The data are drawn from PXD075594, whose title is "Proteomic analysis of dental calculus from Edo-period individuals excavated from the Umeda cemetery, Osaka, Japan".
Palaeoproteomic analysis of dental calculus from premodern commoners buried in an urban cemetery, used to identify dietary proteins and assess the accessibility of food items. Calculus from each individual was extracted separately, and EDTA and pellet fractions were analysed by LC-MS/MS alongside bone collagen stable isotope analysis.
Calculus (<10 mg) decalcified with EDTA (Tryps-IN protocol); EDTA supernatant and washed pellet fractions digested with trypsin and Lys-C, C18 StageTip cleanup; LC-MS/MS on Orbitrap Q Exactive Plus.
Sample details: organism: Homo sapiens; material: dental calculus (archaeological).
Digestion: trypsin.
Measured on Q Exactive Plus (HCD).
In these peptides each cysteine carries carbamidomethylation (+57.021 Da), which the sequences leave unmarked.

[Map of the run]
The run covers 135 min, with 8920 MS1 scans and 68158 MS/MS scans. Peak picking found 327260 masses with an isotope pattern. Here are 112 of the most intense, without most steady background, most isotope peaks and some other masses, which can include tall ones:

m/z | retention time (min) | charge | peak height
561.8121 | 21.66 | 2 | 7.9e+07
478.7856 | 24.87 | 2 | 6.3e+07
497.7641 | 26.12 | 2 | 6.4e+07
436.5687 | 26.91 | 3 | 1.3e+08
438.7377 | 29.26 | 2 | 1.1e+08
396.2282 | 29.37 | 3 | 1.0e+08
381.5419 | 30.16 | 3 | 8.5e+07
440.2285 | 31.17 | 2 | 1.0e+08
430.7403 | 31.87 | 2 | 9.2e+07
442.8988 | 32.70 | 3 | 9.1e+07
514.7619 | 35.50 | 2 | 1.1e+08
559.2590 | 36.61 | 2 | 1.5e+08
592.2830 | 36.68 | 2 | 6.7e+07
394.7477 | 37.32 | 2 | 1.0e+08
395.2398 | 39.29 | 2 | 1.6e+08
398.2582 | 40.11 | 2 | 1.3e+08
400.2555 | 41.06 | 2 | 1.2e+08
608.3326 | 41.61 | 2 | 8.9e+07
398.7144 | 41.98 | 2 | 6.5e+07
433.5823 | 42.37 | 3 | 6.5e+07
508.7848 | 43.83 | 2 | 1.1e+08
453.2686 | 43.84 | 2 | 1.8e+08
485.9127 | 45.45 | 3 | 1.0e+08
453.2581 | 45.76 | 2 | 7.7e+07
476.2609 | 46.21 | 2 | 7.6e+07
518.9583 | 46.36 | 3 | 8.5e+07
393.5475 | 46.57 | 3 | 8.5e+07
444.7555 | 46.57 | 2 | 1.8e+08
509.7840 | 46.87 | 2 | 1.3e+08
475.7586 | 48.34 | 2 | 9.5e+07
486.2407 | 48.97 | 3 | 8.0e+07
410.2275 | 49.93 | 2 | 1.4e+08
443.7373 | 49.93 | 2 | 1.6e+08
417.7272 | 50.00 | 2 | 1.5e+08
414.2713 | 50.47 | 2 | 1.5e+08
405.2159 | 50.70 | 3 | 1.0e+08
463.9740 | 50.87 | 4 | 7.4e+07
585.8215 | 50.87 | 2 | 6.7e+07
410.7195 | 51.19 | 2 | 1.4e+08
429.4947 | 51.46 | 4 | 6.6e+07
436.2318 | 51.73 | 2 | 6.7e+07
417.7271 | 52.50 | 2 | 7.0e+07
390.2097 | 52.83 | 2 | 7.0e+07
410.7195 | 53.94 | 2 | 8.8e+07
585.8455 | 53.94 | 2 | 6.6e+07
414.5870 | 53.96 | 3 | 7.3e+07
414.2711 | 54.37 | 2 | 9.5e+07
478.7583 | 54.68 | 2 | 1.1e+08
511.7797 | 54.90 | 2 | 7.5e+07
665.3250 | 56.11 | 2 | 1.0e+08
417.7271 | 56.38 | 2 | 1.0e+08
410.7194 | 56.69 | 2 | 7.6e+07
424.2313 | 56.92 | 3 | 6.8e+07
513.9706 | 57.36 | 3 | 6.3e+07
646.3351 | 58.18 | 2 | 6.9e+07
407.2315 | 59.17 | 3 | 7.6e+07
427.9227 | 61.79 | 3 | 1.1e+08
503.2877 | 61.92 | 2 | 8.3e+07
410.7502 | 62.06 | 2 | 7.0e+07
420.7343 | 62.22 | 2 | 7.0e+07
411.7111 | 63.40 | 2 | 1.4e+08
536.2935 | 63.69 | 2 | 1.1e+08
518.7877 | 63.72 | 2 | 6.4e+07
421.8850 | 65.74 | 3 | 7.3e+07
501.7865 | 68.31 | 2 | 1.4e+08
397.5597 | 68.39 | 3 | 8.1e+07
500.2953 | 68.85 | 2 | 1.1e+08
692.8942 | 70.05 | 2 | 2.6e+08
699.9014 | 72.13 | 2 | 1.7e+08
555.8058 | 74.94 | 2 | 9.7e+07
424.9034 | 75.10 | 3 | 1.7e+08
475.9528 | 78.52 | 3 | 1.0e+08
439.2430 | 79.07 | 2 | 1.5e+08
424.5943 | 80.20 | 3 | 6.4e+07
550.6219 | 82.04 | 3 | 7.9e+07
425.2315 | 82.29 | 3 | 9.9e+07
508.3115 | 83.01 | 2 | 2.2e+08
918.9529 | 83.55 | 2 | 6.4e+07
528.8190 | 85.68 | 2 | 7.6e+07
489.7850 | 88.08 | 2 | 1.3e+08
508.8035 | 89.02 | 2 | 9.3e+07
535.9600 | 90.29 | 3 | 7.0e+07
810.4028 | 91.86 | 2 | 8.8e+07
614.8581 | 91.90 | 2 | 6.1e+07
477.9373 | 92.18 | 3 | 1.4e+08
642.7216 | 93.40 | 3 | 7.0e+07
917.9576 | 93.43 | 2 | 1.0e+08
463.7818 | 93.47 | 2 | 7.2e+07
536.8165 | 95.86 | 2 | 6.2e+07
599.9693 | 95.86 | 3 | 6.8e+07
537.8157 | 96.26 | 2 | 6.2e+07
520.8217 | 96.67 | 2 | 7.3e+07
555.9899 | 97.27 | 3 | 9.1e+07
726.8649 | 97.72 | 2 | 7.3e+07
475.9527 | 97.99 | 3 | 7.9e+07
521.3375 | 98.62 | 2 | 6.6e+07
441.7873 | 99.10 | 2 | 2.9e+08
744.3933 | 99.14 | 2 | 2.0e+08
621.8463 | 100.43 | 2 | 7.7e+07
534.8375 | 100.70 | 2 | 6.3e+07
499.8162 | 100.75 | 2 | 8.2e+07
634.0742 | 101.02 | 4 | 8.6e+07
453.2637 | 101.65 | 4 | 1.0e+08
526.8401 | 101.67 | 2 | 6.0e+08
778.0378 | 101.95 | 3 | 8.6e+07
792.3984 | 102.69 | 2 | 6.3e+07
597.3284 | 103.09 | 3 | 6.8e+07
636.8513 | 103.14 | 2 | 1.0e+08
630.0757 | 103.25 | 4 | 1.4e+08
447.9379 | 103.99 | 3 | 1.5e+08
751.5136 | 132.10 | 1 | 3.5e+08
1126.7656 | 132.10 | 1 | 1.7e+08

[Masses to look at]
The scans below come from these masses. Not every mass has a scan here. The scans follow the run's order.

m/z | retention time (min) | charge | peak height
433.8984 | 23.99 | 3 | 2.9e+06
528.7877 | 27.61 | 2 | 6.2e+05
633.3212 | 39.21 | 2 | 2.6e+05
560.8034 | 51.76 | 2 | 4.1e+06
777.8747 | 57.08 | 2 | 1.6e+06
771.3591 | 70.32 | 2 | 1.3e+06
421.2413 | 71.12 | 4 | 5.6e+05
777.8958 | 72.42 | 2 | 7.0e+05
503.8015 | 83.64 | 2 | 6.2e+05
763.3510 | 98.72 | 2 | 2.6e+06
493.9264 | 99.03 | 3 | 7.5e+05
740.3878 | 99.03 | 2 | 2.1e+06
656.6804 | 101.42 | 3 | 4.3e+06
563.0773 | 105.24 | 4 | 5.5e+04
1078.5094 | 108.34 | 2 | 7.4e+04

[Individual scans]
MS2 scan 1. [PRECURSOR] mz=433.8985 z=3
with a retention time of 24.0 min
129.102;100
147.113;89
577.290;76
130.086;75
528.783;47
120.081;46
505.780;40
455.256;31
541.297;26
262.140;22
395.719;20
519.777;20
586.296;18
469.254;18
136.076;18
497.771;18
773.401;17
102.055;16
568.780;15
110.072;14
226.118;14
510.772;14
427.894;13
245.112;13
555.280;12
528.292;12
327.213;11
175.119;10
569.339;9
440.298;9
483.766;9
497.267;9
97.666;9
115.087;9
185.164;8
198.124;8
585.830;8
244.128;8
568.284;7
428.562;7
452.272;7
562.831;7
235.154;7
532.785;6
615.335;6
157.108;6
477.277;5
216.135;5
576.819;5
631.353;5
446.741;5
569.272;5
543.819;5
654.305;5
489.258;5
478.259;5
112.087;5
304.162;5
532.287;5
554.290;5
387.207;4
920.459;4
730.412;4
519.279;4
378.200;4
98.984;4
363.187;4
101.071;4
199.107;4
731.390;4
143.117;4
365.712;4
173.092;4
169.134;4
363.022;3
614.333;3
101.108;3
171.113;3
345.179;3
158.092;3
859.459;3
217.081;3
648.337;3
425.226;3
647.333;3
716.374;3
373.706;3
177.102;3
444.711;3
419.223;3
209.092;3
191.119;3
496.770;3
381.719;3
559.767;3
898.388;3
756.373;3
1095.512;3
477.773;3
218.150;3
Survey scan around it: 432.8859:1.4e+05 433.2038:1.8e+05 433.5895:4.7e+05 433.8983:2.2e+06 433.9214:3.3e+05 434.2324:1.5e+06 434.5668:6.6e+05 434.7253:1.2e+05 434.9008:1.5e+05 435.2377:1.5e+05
Likeliest peptide: RVGRYTGFTN(deam)K (prob. 99%)
Annotation:
| m/z | ion |
|---|---|
| 147.113 | y1 |
| 262.140 | y2 |
| 363.187 | y3 |
| 235.154 | b4²⁺ |
| 395.719 | b7²⁺ |
| 469.254 | b8²⁺ |
| 519.777 | b9²⁺ |
| 577.290 | b10²⁺ |
| 129.102 | y1-H2O |
| 130.086 | y1-NH3 |
| 244.128 | y2-H2O |
| 245.112 | y2-NH3 |
| 345.179 | y3-H2O |
| 173.092 | y3-H2O²⁺ |
| 120.081 | b2-NH3²⁺ |
| 452.272 | b4-NH3 |
| 615.335 | b5-NH3 |
| 773.401 | b7-NH3 |
| 387.207 | b7-NH3²⁺ |
| 510.772 | b9-H2O²⁺ |
| 568.284 | b10-H2O²⁺ |
| 568.780 | b10-NH3²⁺ |
| 427.894 | parent-H2O³⁺ |
| 217.081 | internal TN(deam) |
| 101.108 | imm K |
| 112.087 | imm R-NH3 |
| 136.076 | imm Y |

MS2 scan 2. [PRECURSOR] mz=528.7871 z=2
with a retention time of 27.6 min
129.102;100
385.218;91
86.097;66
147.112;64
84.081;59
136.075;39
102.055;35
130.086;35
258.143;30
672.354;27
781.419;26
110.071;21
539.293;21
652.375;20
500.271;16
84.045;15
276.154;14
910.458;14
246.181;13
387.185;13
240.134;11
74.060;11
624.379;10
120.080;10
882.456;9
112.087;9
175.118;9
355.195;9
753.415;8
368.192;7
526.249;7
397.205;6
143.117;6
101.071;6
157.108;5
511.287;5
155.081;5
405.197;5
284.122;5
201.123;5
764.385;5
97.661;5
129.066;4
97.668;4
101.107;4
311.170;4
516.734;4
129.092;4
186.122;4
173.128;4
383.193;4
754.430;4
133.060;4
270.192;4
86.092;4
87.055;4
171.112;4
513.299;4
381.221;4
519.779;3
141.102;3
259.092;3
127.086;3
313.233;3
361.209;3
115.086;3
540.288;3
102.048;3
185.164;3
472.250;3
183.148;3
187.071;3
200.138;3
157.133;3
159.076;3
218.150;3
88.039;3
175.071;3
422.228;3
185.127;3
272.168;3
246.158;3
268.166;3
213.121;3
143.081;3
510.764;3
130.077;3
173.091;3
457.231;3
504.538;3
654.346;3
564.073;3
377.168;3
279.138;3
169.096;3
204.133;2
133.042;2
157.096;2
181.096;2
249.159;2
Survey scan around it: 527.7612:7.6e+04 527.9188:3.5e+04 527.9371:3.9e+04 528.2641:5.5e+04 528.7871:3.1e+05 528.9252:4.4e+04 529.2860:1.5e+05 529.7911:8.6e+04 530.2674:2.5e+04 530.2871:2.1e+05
Likeliest peptide: RIDPGIEEK (prob. 95%)
Annotation:
| m/z | ion |
|---|---|
| 147.112 | y1 |
| 276.154 | y2 |
| 405.197 | y3 |
| 672.354 | y6 |
| 270.192 | b2 |
| 385.218 | b3 |
| 539.293 | b5 |
| 652.375 | b6 |
| 781.419 | b7 |
| 910.458 | b8 |
| 129.102 | y1-H2O |
| 130.086 | y1-NH3 |
| 258.143 | y2-H2O |
| 387.185 | y3-H2O |
| 500.271 | y4-H2O |
| 654.346 | y6-H2O |
| 882.456 | y8-H2O |
| 368.192 | b3-NH3 |
| 764.385 | b7-NH3 |
| 624.379 | a6 |
| 519.779 | parent-H2O²⁺ |
| 127.086 | internal PG-CO |
| 143.117 | internal GI-CO |
| 155.081 | internal PG |
| 171.112 | internal GI |
| 259.092 | internal EE |
| 268.166 | internal PGI |
| 383.193 | internal IDPG |
| 397.205 | internal PGIE |
| 526.249 | internal PGIEE |
| 84.045 | imm E-H2O |
| 84.081 | imm K-NH3 |
| 86.097 | imm L/I |
| 88.039 | imm D |
| 101.107 | imm K |
| 102.055 | imm E |
| 112.087 | imm R-NH3 |

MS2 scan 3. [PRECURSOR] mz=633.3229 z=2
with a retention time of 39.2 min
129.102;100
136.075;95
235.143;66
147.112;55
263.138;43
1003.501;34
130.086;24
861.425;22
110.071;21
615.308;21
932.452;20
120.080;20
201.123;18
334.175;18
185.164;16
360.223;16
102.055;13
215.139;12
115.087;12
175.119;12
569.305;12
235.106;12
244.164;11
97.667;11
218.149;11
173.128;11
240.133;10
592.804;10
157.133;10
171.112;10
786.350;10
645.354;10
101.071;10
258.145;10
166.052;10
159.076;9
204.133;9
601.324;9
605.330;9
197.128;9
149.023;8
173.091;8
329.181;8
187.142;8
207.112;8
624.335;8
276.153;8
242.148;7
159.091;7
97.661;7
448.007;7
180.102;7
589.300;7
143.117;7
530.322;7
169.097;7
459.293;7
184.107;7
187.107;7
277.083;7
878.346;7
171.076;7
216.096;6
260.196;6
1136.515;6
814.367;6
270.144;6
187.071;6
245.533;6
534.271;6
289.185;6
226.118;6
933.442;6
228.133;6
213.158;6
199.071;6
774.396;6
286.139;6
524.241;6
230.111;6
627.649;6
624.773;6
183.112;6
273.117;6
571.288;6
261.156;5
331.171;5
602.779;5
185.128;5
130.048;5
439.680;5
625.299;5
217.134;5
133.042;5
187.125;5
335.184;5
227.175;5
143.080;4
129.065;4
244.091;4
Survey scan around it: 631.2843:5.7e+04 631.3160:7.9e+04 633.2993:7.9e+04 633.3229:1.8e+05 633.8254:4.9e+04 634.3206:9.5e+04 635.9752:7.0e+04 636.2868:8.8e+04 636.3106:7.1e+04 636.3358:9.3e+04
Likeliest peptide: VYAASEDAVAAAK (prob. 99%)
Annotation:
| m/z | ion |
|---|---|
| 147.112 | y1 |
| 218.149 | y2 |
| 289.185 | y3 |
| 360.223 | y4 |
| 459.293 | y5 |
| 530.322 | y6 |
| 645.354 | y7 |
| 774.396 | y8 |
| 861.425 | y9 |
| 1003.501 | y11 |
| 263.138 | b2 |
| 334.175 | b3 |
| 129.102 | y1-H2O |
| 130.086 | y1-NH3 |
| 201.123 | y2-NH3 |
| 235.143 | a2 |
| 230.111 | internal AAS |
| 242.148 | internal AVA |
| 286.139 | internal DAV |
| 102.055 | imm E |
| 136.075 | imm Y |

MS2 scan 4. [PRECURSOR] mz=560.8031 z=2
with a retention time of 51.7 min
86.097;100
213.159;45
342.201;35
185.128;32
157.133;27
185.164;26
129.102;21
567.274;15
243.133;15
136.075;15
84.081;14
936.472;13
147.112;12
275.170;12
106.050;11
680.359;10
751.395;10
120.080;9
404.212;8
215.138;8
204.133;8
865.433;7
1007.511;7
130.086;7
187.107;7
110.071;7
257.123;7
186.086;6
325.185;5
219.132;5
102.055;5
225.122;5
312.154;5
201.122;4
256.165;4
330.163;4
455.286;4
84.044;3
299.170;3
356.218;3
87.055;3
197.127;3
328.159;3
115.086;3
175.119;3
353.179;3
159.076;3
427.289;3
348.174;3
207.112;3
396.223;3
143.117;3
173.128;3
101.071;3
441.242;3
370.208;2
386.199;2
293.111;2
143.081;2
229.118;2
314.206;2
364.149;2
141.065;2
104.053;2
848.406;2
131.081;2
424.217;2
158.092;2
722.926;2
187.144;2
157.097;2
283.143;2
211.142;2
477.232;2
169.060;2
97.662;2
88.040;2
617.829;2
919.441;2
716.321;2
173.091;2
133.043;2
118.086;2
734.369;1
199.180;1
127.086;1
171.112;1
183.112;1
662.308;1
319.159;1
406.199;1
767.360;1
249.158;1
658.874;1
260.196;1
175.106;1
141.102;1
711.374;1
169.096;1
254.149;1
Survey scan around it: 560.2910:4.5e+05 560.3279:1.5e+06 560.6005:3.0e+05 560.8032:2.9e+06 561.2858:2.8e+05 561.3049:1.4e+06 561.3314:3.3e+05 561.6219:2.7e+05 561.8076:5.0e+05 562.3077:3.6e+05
Likeliest peptide: IAANALYEAGK (prob. 99%)
Annotation:
| m/z | ion |
|---|---|
| 147.112 | y1 |
| 204.133 | y2 |
| 275.170 | y3 |
| 404.212 | y4 |
| 567.274 | y5 |
| 680.359 | y6 |
| 751.395 | y7 |
| 865.433 | y8 |
| 936.472 | y9 |
| 1007.511 | y10 |
| 185.128 | b2 |
| 256.165 | b3 |
| 370.208 | b4 |
| 441.242 | b5 |
| 129.102 | y1-H2O |
| 130.086 | y1-NH3 |
| 187.107 | y2-NH3 |
| 386.199 | y4-H2O |
| 734.369 | y7-NH3 |
| 848.406 | y8-NH3 |
| 919.441 | y9-NH3 |
| 353.179 | b4-NH3 |
| 424.217 | b5-NH3 |
| 157.133 | a2 |
| 115.086 | internal AA-CO |
| 143.081 | internal AA |
| 158.092 | internal AN-CO |
| 186.086 | internal AN |
| 257.123 | internal AAN |
| 293.111 | internal YE |
| 299.170 | internal NAL |
| 328.159 | internal AANA |
| 364.149 | internal YEA |
| 477.232 | internal ALYE |
| 84.044 | imm E-H2O |
| 84.081 | imm K-NH3 |
| 86.097 | imm L/I |
| 87.055 | imm N |
| 102.055 | imm E |
| 136.075 | imm Y |

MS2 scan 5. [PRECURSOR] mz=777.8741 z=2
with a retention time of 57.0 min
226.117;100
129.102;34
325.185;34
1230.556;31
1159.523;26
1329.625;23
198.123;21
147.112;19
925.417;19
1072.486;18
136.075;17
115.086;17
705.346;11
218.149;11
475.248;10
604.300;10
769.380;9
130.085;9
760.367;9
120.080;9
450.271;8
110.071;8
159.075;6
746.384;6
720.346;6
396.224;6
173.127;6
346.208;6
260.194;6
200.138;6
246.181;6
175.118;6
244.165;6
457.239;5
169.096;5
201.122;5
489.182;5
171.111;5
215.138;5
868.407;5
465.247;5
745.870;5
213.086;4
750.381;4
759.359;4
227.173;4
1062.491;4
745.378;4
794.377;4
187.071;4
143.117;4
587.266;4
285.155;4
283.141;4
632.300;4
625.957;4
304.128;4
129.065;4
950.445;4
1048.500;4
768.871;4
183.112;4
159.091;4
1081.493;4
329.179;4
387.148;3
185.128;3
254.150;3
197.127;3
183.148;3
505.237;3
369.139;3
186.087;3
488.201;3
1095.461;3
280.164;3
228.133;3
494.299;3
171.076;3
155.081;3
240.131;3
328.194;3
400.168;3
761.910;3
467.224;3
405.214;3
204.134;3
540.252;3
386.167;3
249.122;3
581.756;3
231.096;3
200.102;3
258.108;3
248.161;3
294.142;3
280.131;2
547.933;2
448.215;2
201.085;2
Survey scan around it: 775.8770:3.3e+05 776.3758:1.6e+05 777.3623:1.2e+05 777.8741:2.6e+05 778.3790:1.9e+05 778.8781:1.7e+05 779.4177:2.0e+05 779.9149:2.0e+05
Likeliest peptide: PQVASFGYTEEQAK (prob. 99%)
Annotation:
| m/z | ion |
|---|---|
| 147.112 | y1 |
| 218.149 | y2 |
| 346.208 | y3 |
| 475.248 | y4 |
| 705.346 | y6 |
| 868.407 | y7 |
| 925.417 | y8 |
| 1072.486 | y9 |
| 1159.523 | y10 |
| 1230.556 | y11 |
| 1329.625 | y12 |
| 226.117 | b2 |
| 325.185 | b3 |
| 396.224 | b4 |
| 129.102 | y1-H2O |
| 130.085 | y1-NH3 |
| 200.138 | y2-H2O |
| 201.122 | y2-NH3 |
| 328.194 | y3-H2O |
| 329.179 | y3-NH3 |
| 457.239 | y4-H2O |
| 587.266 | y5-NH3 |
| 720.346 | y13-H2O²⁺ |
| 465.247 | b5-H2O |
| 1062.491 | b10-H2O |
| 198.123 | a2 |
| 768.871 | parent-H2O²⁺ |
| 143.117 | internal VA-CO |
| 159.075 | internal AS |
| 171.111 | internal VA |
| 200.102 | internal QA |
| 213.086 | internal TE-H2O |
| 228.133 | internal QV |
| 231.096 | internal TE |
| 258.108 | internal EQ |
| 369.139 | internal EEQ-H2O |
| 387.148 | internal EEQ |
| 405.214 | internal VASF |
| 120.080 | imm F |
| 136.075 | imm Y |

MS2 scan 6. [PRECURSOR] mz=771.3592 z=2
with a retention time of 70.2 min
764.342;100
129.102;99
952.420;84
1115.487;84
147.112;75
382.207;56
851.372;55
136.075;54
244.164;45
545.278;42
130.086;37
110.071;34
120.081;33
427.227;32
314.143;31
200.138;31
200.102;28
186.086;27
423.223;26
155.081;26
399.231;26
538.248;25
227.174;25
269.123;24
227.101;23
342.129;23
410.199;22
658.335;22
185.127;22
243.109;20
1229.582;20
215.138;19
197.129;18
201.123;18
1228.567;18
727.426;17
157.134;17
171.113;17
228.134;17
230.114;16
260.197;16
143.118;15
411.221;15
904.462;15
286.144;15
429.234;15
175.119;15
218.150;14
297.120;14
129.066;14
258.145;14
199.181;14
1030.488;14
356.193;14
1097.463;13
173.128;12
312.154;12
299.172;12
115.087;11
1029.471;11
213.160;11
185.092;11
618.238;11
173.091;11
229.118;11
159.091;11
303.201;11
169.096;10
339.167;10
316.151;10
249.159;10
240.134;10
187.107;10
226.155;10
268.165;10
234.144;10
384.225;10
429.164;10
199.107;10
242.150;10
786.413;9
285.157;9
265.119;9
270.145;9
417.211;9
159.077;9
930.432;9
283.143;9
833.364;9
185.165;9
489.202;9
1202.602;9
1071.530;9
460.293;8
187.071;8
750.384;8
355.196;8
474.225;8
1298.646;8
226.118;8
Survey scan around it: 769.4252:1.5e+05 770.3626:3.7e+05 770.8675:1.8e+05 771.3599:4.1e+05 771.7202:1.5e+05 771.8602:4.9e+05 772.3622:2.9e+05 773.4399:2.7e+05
Likeliest peptide: AGANLYTSPEDFEK (prob. 99%)
Annotation:
| m/z | ion |
|---|---|
| 147.112 | y1 |
| 423.223 | y3 |
| 538.248 | y4 |
| 764.342 | y6 |
| 851.372 | y7 |
| 952.420 | y8 |
| 1115.487 | y9 |
| 1228.567 | y10 |
| 129.066 | b2 |
| 200.102 | b3 |
| 314.143 | b4 |
| 427.227 | b5 |
| 129.102 | y1-H2O |
| 130.086 | y1-NH3 |
| 258.145 | y2-H2O |
| 833.364 | y7-H2O |
| 1097.463 | y9-H2O |
| 297.120 | b4-NH3 |
| 410.199 | b5-NH3 |
| 399.231 | a5 |
| 243.109 | internal GAN |
| 299.172 | internal ANL |
| 342.129 | internal PED |
| 356.193 | internal GANL |
| 618.238 | internal PEDFE |
| 120.081 | imm F |
| 136.075 | imm Y |

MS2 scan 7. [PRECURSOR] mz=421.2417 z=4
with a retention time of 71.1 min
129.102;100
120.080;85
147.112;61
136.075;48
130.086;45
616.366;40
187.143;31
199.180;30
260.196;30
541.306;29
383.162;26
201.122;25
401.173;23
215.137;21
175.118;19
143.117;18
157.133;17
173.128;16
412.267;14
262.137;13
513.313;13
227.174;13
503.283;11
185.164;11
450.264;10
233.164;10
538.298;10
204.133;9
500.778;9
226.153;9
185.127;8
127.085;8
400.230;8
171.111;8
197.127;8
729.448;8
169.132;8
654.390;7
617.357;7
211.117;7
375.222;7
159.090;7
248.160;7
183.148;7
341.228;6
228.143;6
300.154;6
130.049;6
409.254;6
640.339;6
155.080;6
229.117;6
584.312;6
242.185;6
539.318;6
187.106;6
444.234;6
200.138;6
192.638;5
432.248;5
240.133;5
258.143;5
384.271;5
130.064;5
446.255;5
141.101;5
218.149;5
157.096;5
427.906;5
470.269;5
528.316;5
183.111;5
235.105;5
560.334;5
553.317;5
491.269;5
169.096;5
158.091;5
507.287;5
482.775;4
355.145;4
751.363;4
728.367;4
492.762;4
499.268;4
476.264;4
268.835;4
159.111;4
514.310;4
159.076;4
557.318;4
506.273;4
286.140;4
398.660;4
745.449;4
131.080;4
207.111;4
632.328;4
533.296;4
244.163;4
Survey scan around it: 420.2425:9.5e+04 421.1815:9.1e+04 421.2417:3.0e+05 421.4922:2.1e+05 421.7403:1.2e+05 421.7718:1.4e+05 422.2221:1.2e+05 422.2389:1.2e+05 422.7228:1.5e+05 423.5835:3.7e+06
Likeliest peptide: ARLAELEGPKIEDLK (prob. 98%)
Annotation:
| m/z | ion |
|---|---|
| 147.112 | y1 |
| 260.196 | y2 |
| 375.222 | y3 |
| 617.357 | y5 |
| 745.449 | y6 |
| 450.264 | y8²⁺ |
| 228.143 | b2 |
| 341.228 | b3 |
| 412.267 | b4 |
| 541.306 | b5 |
| 654.390 | b6 |
| 533.296 | b10²⁺ |
| 129.102 | y1-H2O |
| 130.086 | y1-NH3 |
| 242.185 | y2-H2O |
| 506.273 | y9-NH3²⁺ |
| 211.117 | b2-NH3 |
| 384.271 | a4 |
| 513.313 | a5 |
| 300.154 | internal LEG |
| 470.269 | internal RLAE |

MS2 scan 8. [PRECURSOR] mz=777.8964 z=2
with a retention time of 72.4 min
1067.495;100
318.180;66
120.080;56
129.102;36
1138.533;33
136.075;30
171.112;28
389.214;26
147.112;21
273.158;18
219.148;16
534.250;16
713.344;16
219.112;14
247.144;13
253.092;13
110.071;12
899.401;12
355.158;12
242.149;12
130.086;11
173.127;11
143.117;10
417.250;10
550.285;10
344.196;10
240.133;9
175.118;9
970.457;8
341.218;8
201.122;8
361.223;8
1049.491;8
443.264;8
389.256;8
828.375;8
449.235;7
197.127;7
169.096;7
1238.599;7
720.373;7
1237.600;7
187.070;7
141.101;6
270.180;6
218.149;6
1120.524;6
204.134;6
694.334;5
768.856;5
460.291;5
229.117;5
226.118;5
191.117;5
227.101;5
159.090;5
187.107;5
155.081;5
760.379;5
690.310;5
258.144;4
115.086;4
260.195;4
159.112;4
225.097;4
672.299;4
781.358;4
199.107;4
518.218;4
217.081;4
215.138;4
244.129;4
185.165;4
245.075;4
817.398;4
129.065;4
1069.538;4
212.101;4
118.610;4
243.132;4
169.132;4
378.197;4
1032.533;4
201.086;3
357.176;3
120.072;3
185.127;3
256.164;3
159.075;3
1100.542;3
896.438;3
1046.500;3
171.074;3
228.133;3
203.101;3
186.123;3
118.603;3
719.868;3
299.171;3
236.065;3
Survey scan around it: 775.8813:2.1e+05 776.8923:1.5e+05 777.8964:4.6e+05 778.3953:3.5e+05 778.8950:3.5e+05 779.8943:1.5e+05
Likeliest peptide: VAFVAPAADYTASSGK (prob. 99%)
Annotation:
| m/z | ion |
|---|---|
| 147.112 | y1 |
| 204.134 | y2 |
| 378.197 | y4 |
| 449.235 | y5 |
| 550.285 | y6 |
| 713.344 | y7 |
| 828.375 | y8 |
| 899.401 | y9 |
| 1067.495 | y11 |
| 534.250 | y11²⁺ |
| 1138.533 | y12 |
| 1237.600 | y13 |
| 171.112 | b2 |
| 318.180 | b3 |
| 417.250 | b4 |
| 129.102 | y1-H2O |
| 130.086 | y1-NH3 |
| 186.123 | y2-H2O |
| 187.107 | y2-NH3 |
| 273.158 | y3-H2O |
| 1049.491 | y11-H2O |
| 1120.524 | y12-H2O |
| 143.117 | a2 |
| 389.256 | a4 |
| 141.101 | internal AP-CO |
| 159.075 | internal AS |
| 169.096 | internal AP |
| 187.070 | internal AD |
| 191.117 | internal AF-CO |
| 219.112 | internal AF |
| 219.148 | internal FV-CO |
| 240.133 | internal APA |
| 247.144 | internal FV |
| 355.158 | internal PAAD |
| 120.080 | imm F |
| 136.075 | imm Y |
| 1238.599 | y13 13C |

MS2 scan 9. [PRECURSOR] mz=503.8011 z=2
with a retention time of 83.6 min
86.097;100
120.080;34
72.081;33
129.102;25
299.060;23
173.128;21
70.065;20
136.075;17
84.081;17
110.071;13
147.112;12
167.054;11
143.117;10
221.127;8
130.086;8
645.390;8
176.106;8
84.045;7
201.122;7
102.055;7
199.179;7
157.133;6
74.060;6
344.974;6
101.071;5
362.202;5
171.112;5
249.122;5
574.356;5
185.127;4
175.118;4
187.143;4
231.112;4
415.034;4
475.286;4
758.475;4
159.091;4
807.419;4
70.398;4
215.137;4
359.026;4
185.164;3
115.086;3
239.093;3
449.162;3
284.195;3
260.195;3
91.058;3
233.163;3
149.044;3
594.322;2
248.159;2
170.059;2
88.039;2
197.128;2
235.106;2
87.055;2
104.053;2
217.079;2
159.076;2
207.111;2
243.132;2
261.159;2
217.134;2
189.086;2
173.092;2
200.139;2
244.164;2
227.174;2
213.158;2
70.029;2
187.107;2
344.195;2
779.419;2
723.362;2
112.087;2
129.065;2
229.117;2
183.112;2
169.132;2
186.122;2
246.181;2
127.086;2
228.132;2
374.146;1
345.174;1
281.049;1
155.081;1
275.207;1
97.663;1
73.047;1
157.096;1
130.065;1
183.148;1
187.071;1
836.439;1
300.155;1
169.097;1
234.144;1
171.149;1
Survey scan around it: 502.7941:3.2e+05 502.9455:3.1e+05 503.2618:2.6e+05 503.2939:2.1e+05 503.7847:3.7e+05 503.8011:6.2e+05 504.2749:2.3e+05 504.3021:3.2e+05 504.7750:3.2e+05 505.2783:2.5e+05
Likeliest peptide: FTIAVINTK (prob. 99%)
Annotation:
| m/z | ion |
|---|---|
| 147.112 | y1 |
| 248.159 | y2 |
| 475.286 | y4 |
| 574.356 | y5 |
| 758.475 | y7 |
| 249.122 | b2 |
| 362.202 | b3 |
| 645.390 | b6 |
| 129.102 | y1-H2O |
| 130.086 | y1-NH3 |
| 345.174 | y3-NH3 |
| 231.112 | b2-H2O |
| 344.195 | b3-H2O |
| 221.127 | a2 |
| 284.195 | internal IAV |
| 72.081 | imm V |
| 74.060 | imm T |
| 84.081 | imm K-NH3 |
| 86.097 | imm L/I |
| 87.055 | imm N |
| 120.080 | imm F |

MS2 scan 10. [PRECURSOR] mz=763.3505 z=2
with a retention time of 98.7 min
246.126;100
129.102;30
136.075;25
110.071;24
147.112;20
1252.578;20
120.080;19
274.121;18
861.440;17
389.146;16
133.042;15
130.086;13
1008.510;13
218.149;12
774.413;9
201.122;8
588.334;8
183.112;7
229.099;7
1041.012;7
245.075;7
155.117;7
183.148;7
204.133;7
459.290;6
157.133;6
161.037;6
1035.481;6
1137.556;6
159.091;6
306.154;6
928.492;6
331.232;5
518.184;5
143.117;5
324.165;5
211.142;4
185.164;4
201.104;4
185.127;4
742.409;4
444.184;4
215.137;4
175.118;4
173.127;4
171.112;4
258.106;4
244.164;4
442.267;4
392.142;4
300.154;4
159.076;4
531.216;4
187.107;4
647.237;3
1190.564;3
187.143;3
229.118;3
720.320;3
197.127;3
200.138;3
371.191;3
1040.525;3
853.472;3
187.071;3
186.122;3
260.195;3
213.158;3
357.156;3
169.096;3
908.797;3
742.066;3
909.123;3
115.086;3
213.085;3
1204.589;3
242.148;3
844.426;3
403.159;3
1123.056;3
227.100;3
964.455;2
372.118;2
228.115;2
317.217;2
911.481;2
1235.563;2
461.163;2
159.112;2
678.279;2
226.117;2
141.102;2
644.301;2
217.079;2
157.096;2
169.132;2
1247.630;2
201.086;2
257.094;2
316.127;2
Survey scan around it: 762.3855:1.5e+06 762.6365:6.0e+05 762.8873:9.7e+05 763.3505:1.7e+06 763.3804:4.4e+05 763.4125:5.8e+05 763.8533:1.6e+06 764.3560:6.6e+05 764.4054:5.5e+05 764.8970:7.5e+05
Likeliest peptide: CIDEFSWEQIAK (prob. 99%)
Annotation:
| m/z | ion |
|---|---|
| 147.112 | y1 |
| 218.149 | y2 |
| 331.232 | y3 |
| 459.290 | y4 |
| 588.334 | y5 |
| 774.413 | y6 |
| 861.440 | y7 |
| 1008.510 | y8 |
| 1137.556 | y9 |
| 1252.578 | y10 |
| 274.121 | b2 |
| 389.146 | b3 |
| 518.184 | b4 |
| 129.102 | y1-H2O |
| 130.086 | y1-NH3 |
| 200.138 | y2-H2O |
| 201.122 | y2-NH3 |
| 442.267 | y4-NH3 |
| 844.426 | y7-NH3 |
| 1235.563 | y10-NH3 |
| 133.042 | a1 |
| 246.126 | a2 |
| 157.133 | internal IA-CO |
| 185.127 | internal IA |
| 217.079 | internal DE-CO |
| 229.118 | internal ID |
| 242.148 | internal QI |
| 245.075 | internal DE |
| 258.106 | internal EQ |
| 316.127 | internal WE |
| 371.191 | internal EQI |
| 392.142 | internal DEF |
| 403.159 | internal SWE |
| 444.184 | internal WEQ |
| 531.216 | internal SWEQ |
| 120.080 | imm F |
| 159.091 | imm W |

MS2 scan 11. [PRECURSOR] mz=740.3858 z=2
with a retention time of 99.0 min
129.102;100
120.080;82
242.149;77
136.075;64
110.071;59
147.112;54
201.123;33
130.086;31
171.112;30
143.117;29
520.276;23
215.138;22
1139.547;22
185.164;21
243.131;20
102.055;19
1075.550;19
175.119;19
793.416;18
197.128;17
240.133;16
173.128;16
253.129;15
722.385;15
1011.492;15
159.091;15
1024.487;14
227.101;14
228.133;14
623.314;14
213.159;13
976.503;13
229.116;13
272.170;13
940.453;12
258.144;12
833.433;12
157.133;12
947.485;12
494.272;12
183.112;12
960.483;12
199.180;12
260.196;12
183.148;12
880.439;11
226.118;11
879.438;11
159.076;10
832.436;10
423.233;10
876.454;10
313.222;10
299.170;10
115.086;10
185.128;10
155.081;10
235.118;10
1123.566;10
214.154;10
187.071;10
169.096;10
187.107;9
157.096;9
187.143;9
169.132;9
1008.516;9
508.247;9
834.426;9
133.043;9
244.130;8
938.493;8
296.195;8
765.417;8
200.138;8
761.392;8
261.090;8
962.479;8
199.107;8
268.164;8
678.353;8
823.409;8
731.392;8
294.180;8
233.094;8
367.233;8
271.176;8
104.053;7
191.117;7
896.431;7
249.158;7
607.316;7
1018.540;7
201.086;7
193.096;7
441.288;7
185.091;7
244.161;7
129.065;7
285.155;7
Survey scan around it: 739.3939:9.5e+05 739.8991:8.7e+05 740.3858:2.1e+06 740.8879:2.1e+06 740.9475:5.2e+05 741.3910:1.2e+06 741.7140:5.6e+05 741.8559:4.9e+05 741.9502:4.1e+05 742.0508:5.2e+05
Likeliest peptide: AGIVGAAM(ox)AVEAGLHP (prob. 99%)
Annotation:
| m/z | ion |
|---|---|
| 253.129 | y2 |
| 423.233 | y4 |
| 494.272 | y5 |
| 623.314 | y6 |
| 722.385 | y7 |
| 793.416 | y8 |
| 940.453 | y9 |
| 1011.492 | y10 |
| 1139.547 | y12 |
| 129.065 | b2 |
| 242.149 | b3 |
| 235.118 | y2-H2O |
| 876.454 | y9-CH4SO |
| 947.485 | y10-CH4SO |
| 1075.550 | y12-CH4SO |
| 214.154 | a3 |
| 102.055 | imm E |
| 104.053 | imm M |
| 110.071 | imm H |

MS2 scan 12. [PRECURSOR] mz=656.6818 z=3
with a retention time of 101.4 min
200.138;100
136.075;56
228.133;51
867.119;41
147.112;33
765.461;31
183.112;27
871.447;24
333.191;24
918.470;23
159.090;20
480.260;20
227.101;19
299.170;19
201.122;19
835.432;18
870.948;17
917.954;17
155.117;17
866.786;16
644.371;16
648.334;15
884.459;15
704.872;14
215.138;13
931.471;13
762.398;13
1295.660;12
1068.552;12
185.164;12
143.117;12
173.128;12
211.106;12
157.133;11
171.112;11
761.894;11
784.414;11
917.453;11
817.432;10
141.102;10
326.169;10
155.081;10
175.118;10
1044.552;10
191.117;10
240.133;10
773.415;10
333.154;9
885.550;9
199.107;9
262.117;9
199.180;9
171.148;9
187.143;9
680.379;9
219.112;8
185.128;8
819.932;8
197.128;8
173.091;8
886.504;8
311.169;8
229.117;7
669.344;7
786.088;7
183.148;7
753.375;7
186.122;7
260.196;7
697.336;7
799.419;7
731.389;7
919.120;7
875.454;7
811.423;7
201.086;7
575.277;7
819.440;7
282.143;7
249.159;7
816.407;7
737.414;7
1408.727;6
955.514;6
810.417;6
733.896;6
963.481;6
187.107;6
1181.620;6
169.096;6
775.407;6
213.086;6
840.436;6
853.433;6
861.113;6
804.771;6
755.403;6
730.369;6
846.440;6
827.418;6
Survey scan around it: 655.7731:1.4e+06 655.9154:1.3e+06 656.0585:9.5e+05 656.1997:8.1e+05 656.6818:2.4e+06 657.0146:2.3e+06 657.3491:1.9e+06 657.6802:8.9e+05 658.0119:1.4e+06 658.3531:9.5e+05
Likeliest peptide: NLAFNLGGHINHSIFWK (prob. 99%)
Annotation:
| m/z | ion |
|---|---|
| 147.112 | y1 |
| 333.191 | y2 |
| 480.260 | y3 |
| 680.379 | y5 |
| 817.432 | y6 |
| 931.471 | y7 |
| 1044.552 | y8 |
| 1181.620 | y9 |
| 1295.660 | y11 |
| 648.334 | y11²⁺ |
| 1408.727 | y12 |
| 704.872 | y12²⁺ |
| 761.894 | y13²⁺ |
| 835.432 | y14²⁺ |
| 870.948 | y15²⁺ |
| 228.133 | b2 |
| 299.170 | b3 |
| 799.419 | y6-H2O |
| 753.375 | y13-NH3²⁺ |
| 211.106 | b2-NH3 |
| 282.143 | b3-NH3 |
| 200.138 | a2 |
| 333.154 | internal AFN |
| 159.090 | imm W |
| 762.398 | y13²⁺ 13C |
| 871.447 | y15²⁺ 13C |

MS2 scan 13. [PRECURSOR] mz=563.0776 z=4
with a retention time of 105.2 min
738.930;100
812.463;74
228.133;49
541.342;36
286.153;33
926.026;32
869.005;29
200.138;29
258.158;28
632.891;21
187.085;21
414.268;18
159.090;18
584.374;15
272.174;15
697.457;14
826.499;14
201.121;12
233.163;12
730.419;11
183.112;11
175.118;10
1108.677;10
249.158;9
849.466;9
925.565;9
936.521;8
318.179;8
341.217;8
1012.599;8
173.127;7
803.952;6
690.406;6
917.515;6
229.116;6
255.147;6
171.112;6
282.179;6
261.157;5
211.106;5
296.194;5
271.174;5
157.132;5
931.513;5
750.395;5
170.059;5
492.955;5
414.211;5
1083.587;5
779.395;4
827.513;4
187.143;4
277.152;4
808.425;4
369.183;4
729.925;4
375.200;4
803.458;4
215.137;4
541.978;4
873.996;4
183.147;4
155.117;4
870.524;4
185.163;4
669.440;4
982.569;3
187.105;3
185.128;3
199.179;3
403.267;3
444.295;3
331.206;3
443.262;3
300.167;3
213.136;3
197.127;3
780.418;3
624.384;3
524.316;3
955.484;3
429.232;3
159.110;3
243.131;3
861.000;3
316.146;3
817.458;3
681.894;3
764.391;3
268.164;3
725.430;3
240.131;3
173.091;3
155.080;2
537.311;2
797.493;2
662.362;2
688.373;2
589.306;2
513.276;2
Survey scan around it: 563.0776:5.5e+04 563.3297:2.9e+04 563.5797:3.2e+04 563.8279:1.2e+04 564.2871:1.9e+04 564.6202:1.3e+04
Likeliest peptide: VWINIFPDRPLTQKPLGVR (prob. 99%)
Annotation:
| m/z | ion |
|---|---|
| 175.118 | y1 |
| 331.206 | y3 |
| 541.342 | y5 |
| 271.174 | y5²⁺ |
| 669.440 | y6 |
| 797.493 | y7 |
| 1108.677 | y10 |
| 632.891 | y11²⁺ |
| 690.406 | y12²⁺ |
| 738.930 | y13²⁺ |
| 492.955 | y13³⁺ |
| 812.463 | y14²⁺ |
| 541.978 | y14³⁺ |
| 869.005 | y15²⁺ |
| 926.026 | y16²⁺ |
| 982.569 | y17²⁺ |
| 286.153 | b2 |
| 513.276 | b4 |
| 524.316 | y5-NH3 |
| 624.384 | y11-NH3²⁺ |
| 681.894 | y12-NH3²⁺ |
| 729.925 | y13-H2O²⁺ |
| 730.419 | y13-NH3²⁺ |
| 803.458 | y14-H2O²⁺ |
| 803.952 | y14-NH3²⁺ |
| 917.515 | y16-NH3²⁺ |
| 258.158 | a2 |
| 171.112 | internal LG |
| 187.143 | internal LT-CO |
| 197.127 | internal LT-H2O |
| 200.138 | internal IN-CO |
| 215.137 | internal LT |
| 228.133 | internal IN |
| 233.163 | internal IF-CO |
| 261.157 | internal IF |
| 268.164 | internal PLG |
| 272.174 | internal WI-CO |
| 300.167 | internal WI |
| 341.217 | internal INI |
| 369.183 | internal PDR |
| 375.200 | internal NIF |
| 414.211 | internal WIN |
| 159.090 | imm W |

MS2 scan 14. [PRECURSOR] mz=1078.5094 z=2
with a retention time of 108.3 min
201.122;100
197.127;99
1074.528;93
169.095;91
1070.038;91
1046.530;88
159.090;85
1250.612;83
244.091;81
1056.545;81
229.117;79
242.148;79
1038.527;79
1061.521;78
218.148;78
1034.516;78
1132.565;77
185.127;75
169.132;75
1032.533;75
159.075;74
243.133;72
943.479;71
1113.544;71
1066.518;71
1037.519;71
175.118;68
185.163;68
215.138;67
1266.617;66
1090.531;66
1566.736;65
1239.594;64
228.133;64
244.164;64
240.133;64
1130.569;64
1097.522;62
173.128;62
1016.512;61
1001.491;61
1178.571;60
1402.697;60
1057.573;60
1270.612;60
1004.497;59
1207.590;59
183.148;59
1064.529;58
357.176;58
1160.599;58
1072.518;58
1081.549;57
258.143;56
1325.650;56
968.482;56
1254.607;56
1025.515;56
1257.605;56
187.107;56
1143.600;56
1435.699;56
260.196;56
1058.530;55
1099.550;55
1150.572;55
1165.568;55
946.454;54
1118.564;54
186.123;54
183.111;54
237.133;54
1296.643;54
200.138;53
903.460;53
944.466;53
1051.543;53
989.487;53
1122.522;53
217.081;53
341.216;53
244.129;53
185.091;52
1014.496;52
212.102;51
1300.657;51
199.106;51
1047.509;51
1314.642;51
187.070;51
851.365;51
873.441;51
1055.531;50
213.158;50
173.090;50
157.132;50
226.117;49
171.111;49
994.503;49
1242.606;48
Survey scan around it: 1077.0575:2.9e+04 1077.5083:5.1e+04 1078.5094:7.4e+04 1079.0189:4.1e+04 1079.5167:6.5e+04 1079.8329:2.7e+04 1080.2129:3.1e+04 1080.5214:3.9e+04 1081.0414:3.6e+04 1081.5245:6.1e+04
Likeliest peptide: no confident match

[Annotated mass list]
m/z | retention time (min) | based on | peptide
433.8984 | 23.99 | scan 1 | RVGRYTGFTN(deam)K
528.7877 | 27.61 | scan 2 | RIDPGIEEK
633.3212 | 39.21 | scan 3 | VYAASEDAVAAAK
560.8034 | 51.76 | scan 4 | IAANALYEAGK
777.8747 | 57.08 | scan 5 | PQVASFGYTEEQAK
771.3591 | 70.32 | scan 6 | AGANLYTSPEDFEK
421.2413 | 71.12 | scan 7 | ARLAELEGPKIEDLK
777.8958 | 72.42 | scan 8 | VAFVAPAADYTASSGK
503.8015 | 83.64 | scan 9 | FTIAVINTK
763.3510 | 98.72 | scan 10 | CIDEFSWEQIAK
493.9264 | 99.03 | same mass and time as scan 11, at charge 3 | AGIVGAAM(ox)AVEAGLHP
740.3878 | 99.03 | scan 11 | AGIVGAAM(ox)AVEAGLHP
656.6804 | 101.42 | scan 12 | NLAFNLGGHINHSIFWK
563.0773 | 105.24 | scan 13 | VWINIFPDRPLTQKPLGVR
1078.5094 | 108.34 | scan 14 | unlabelled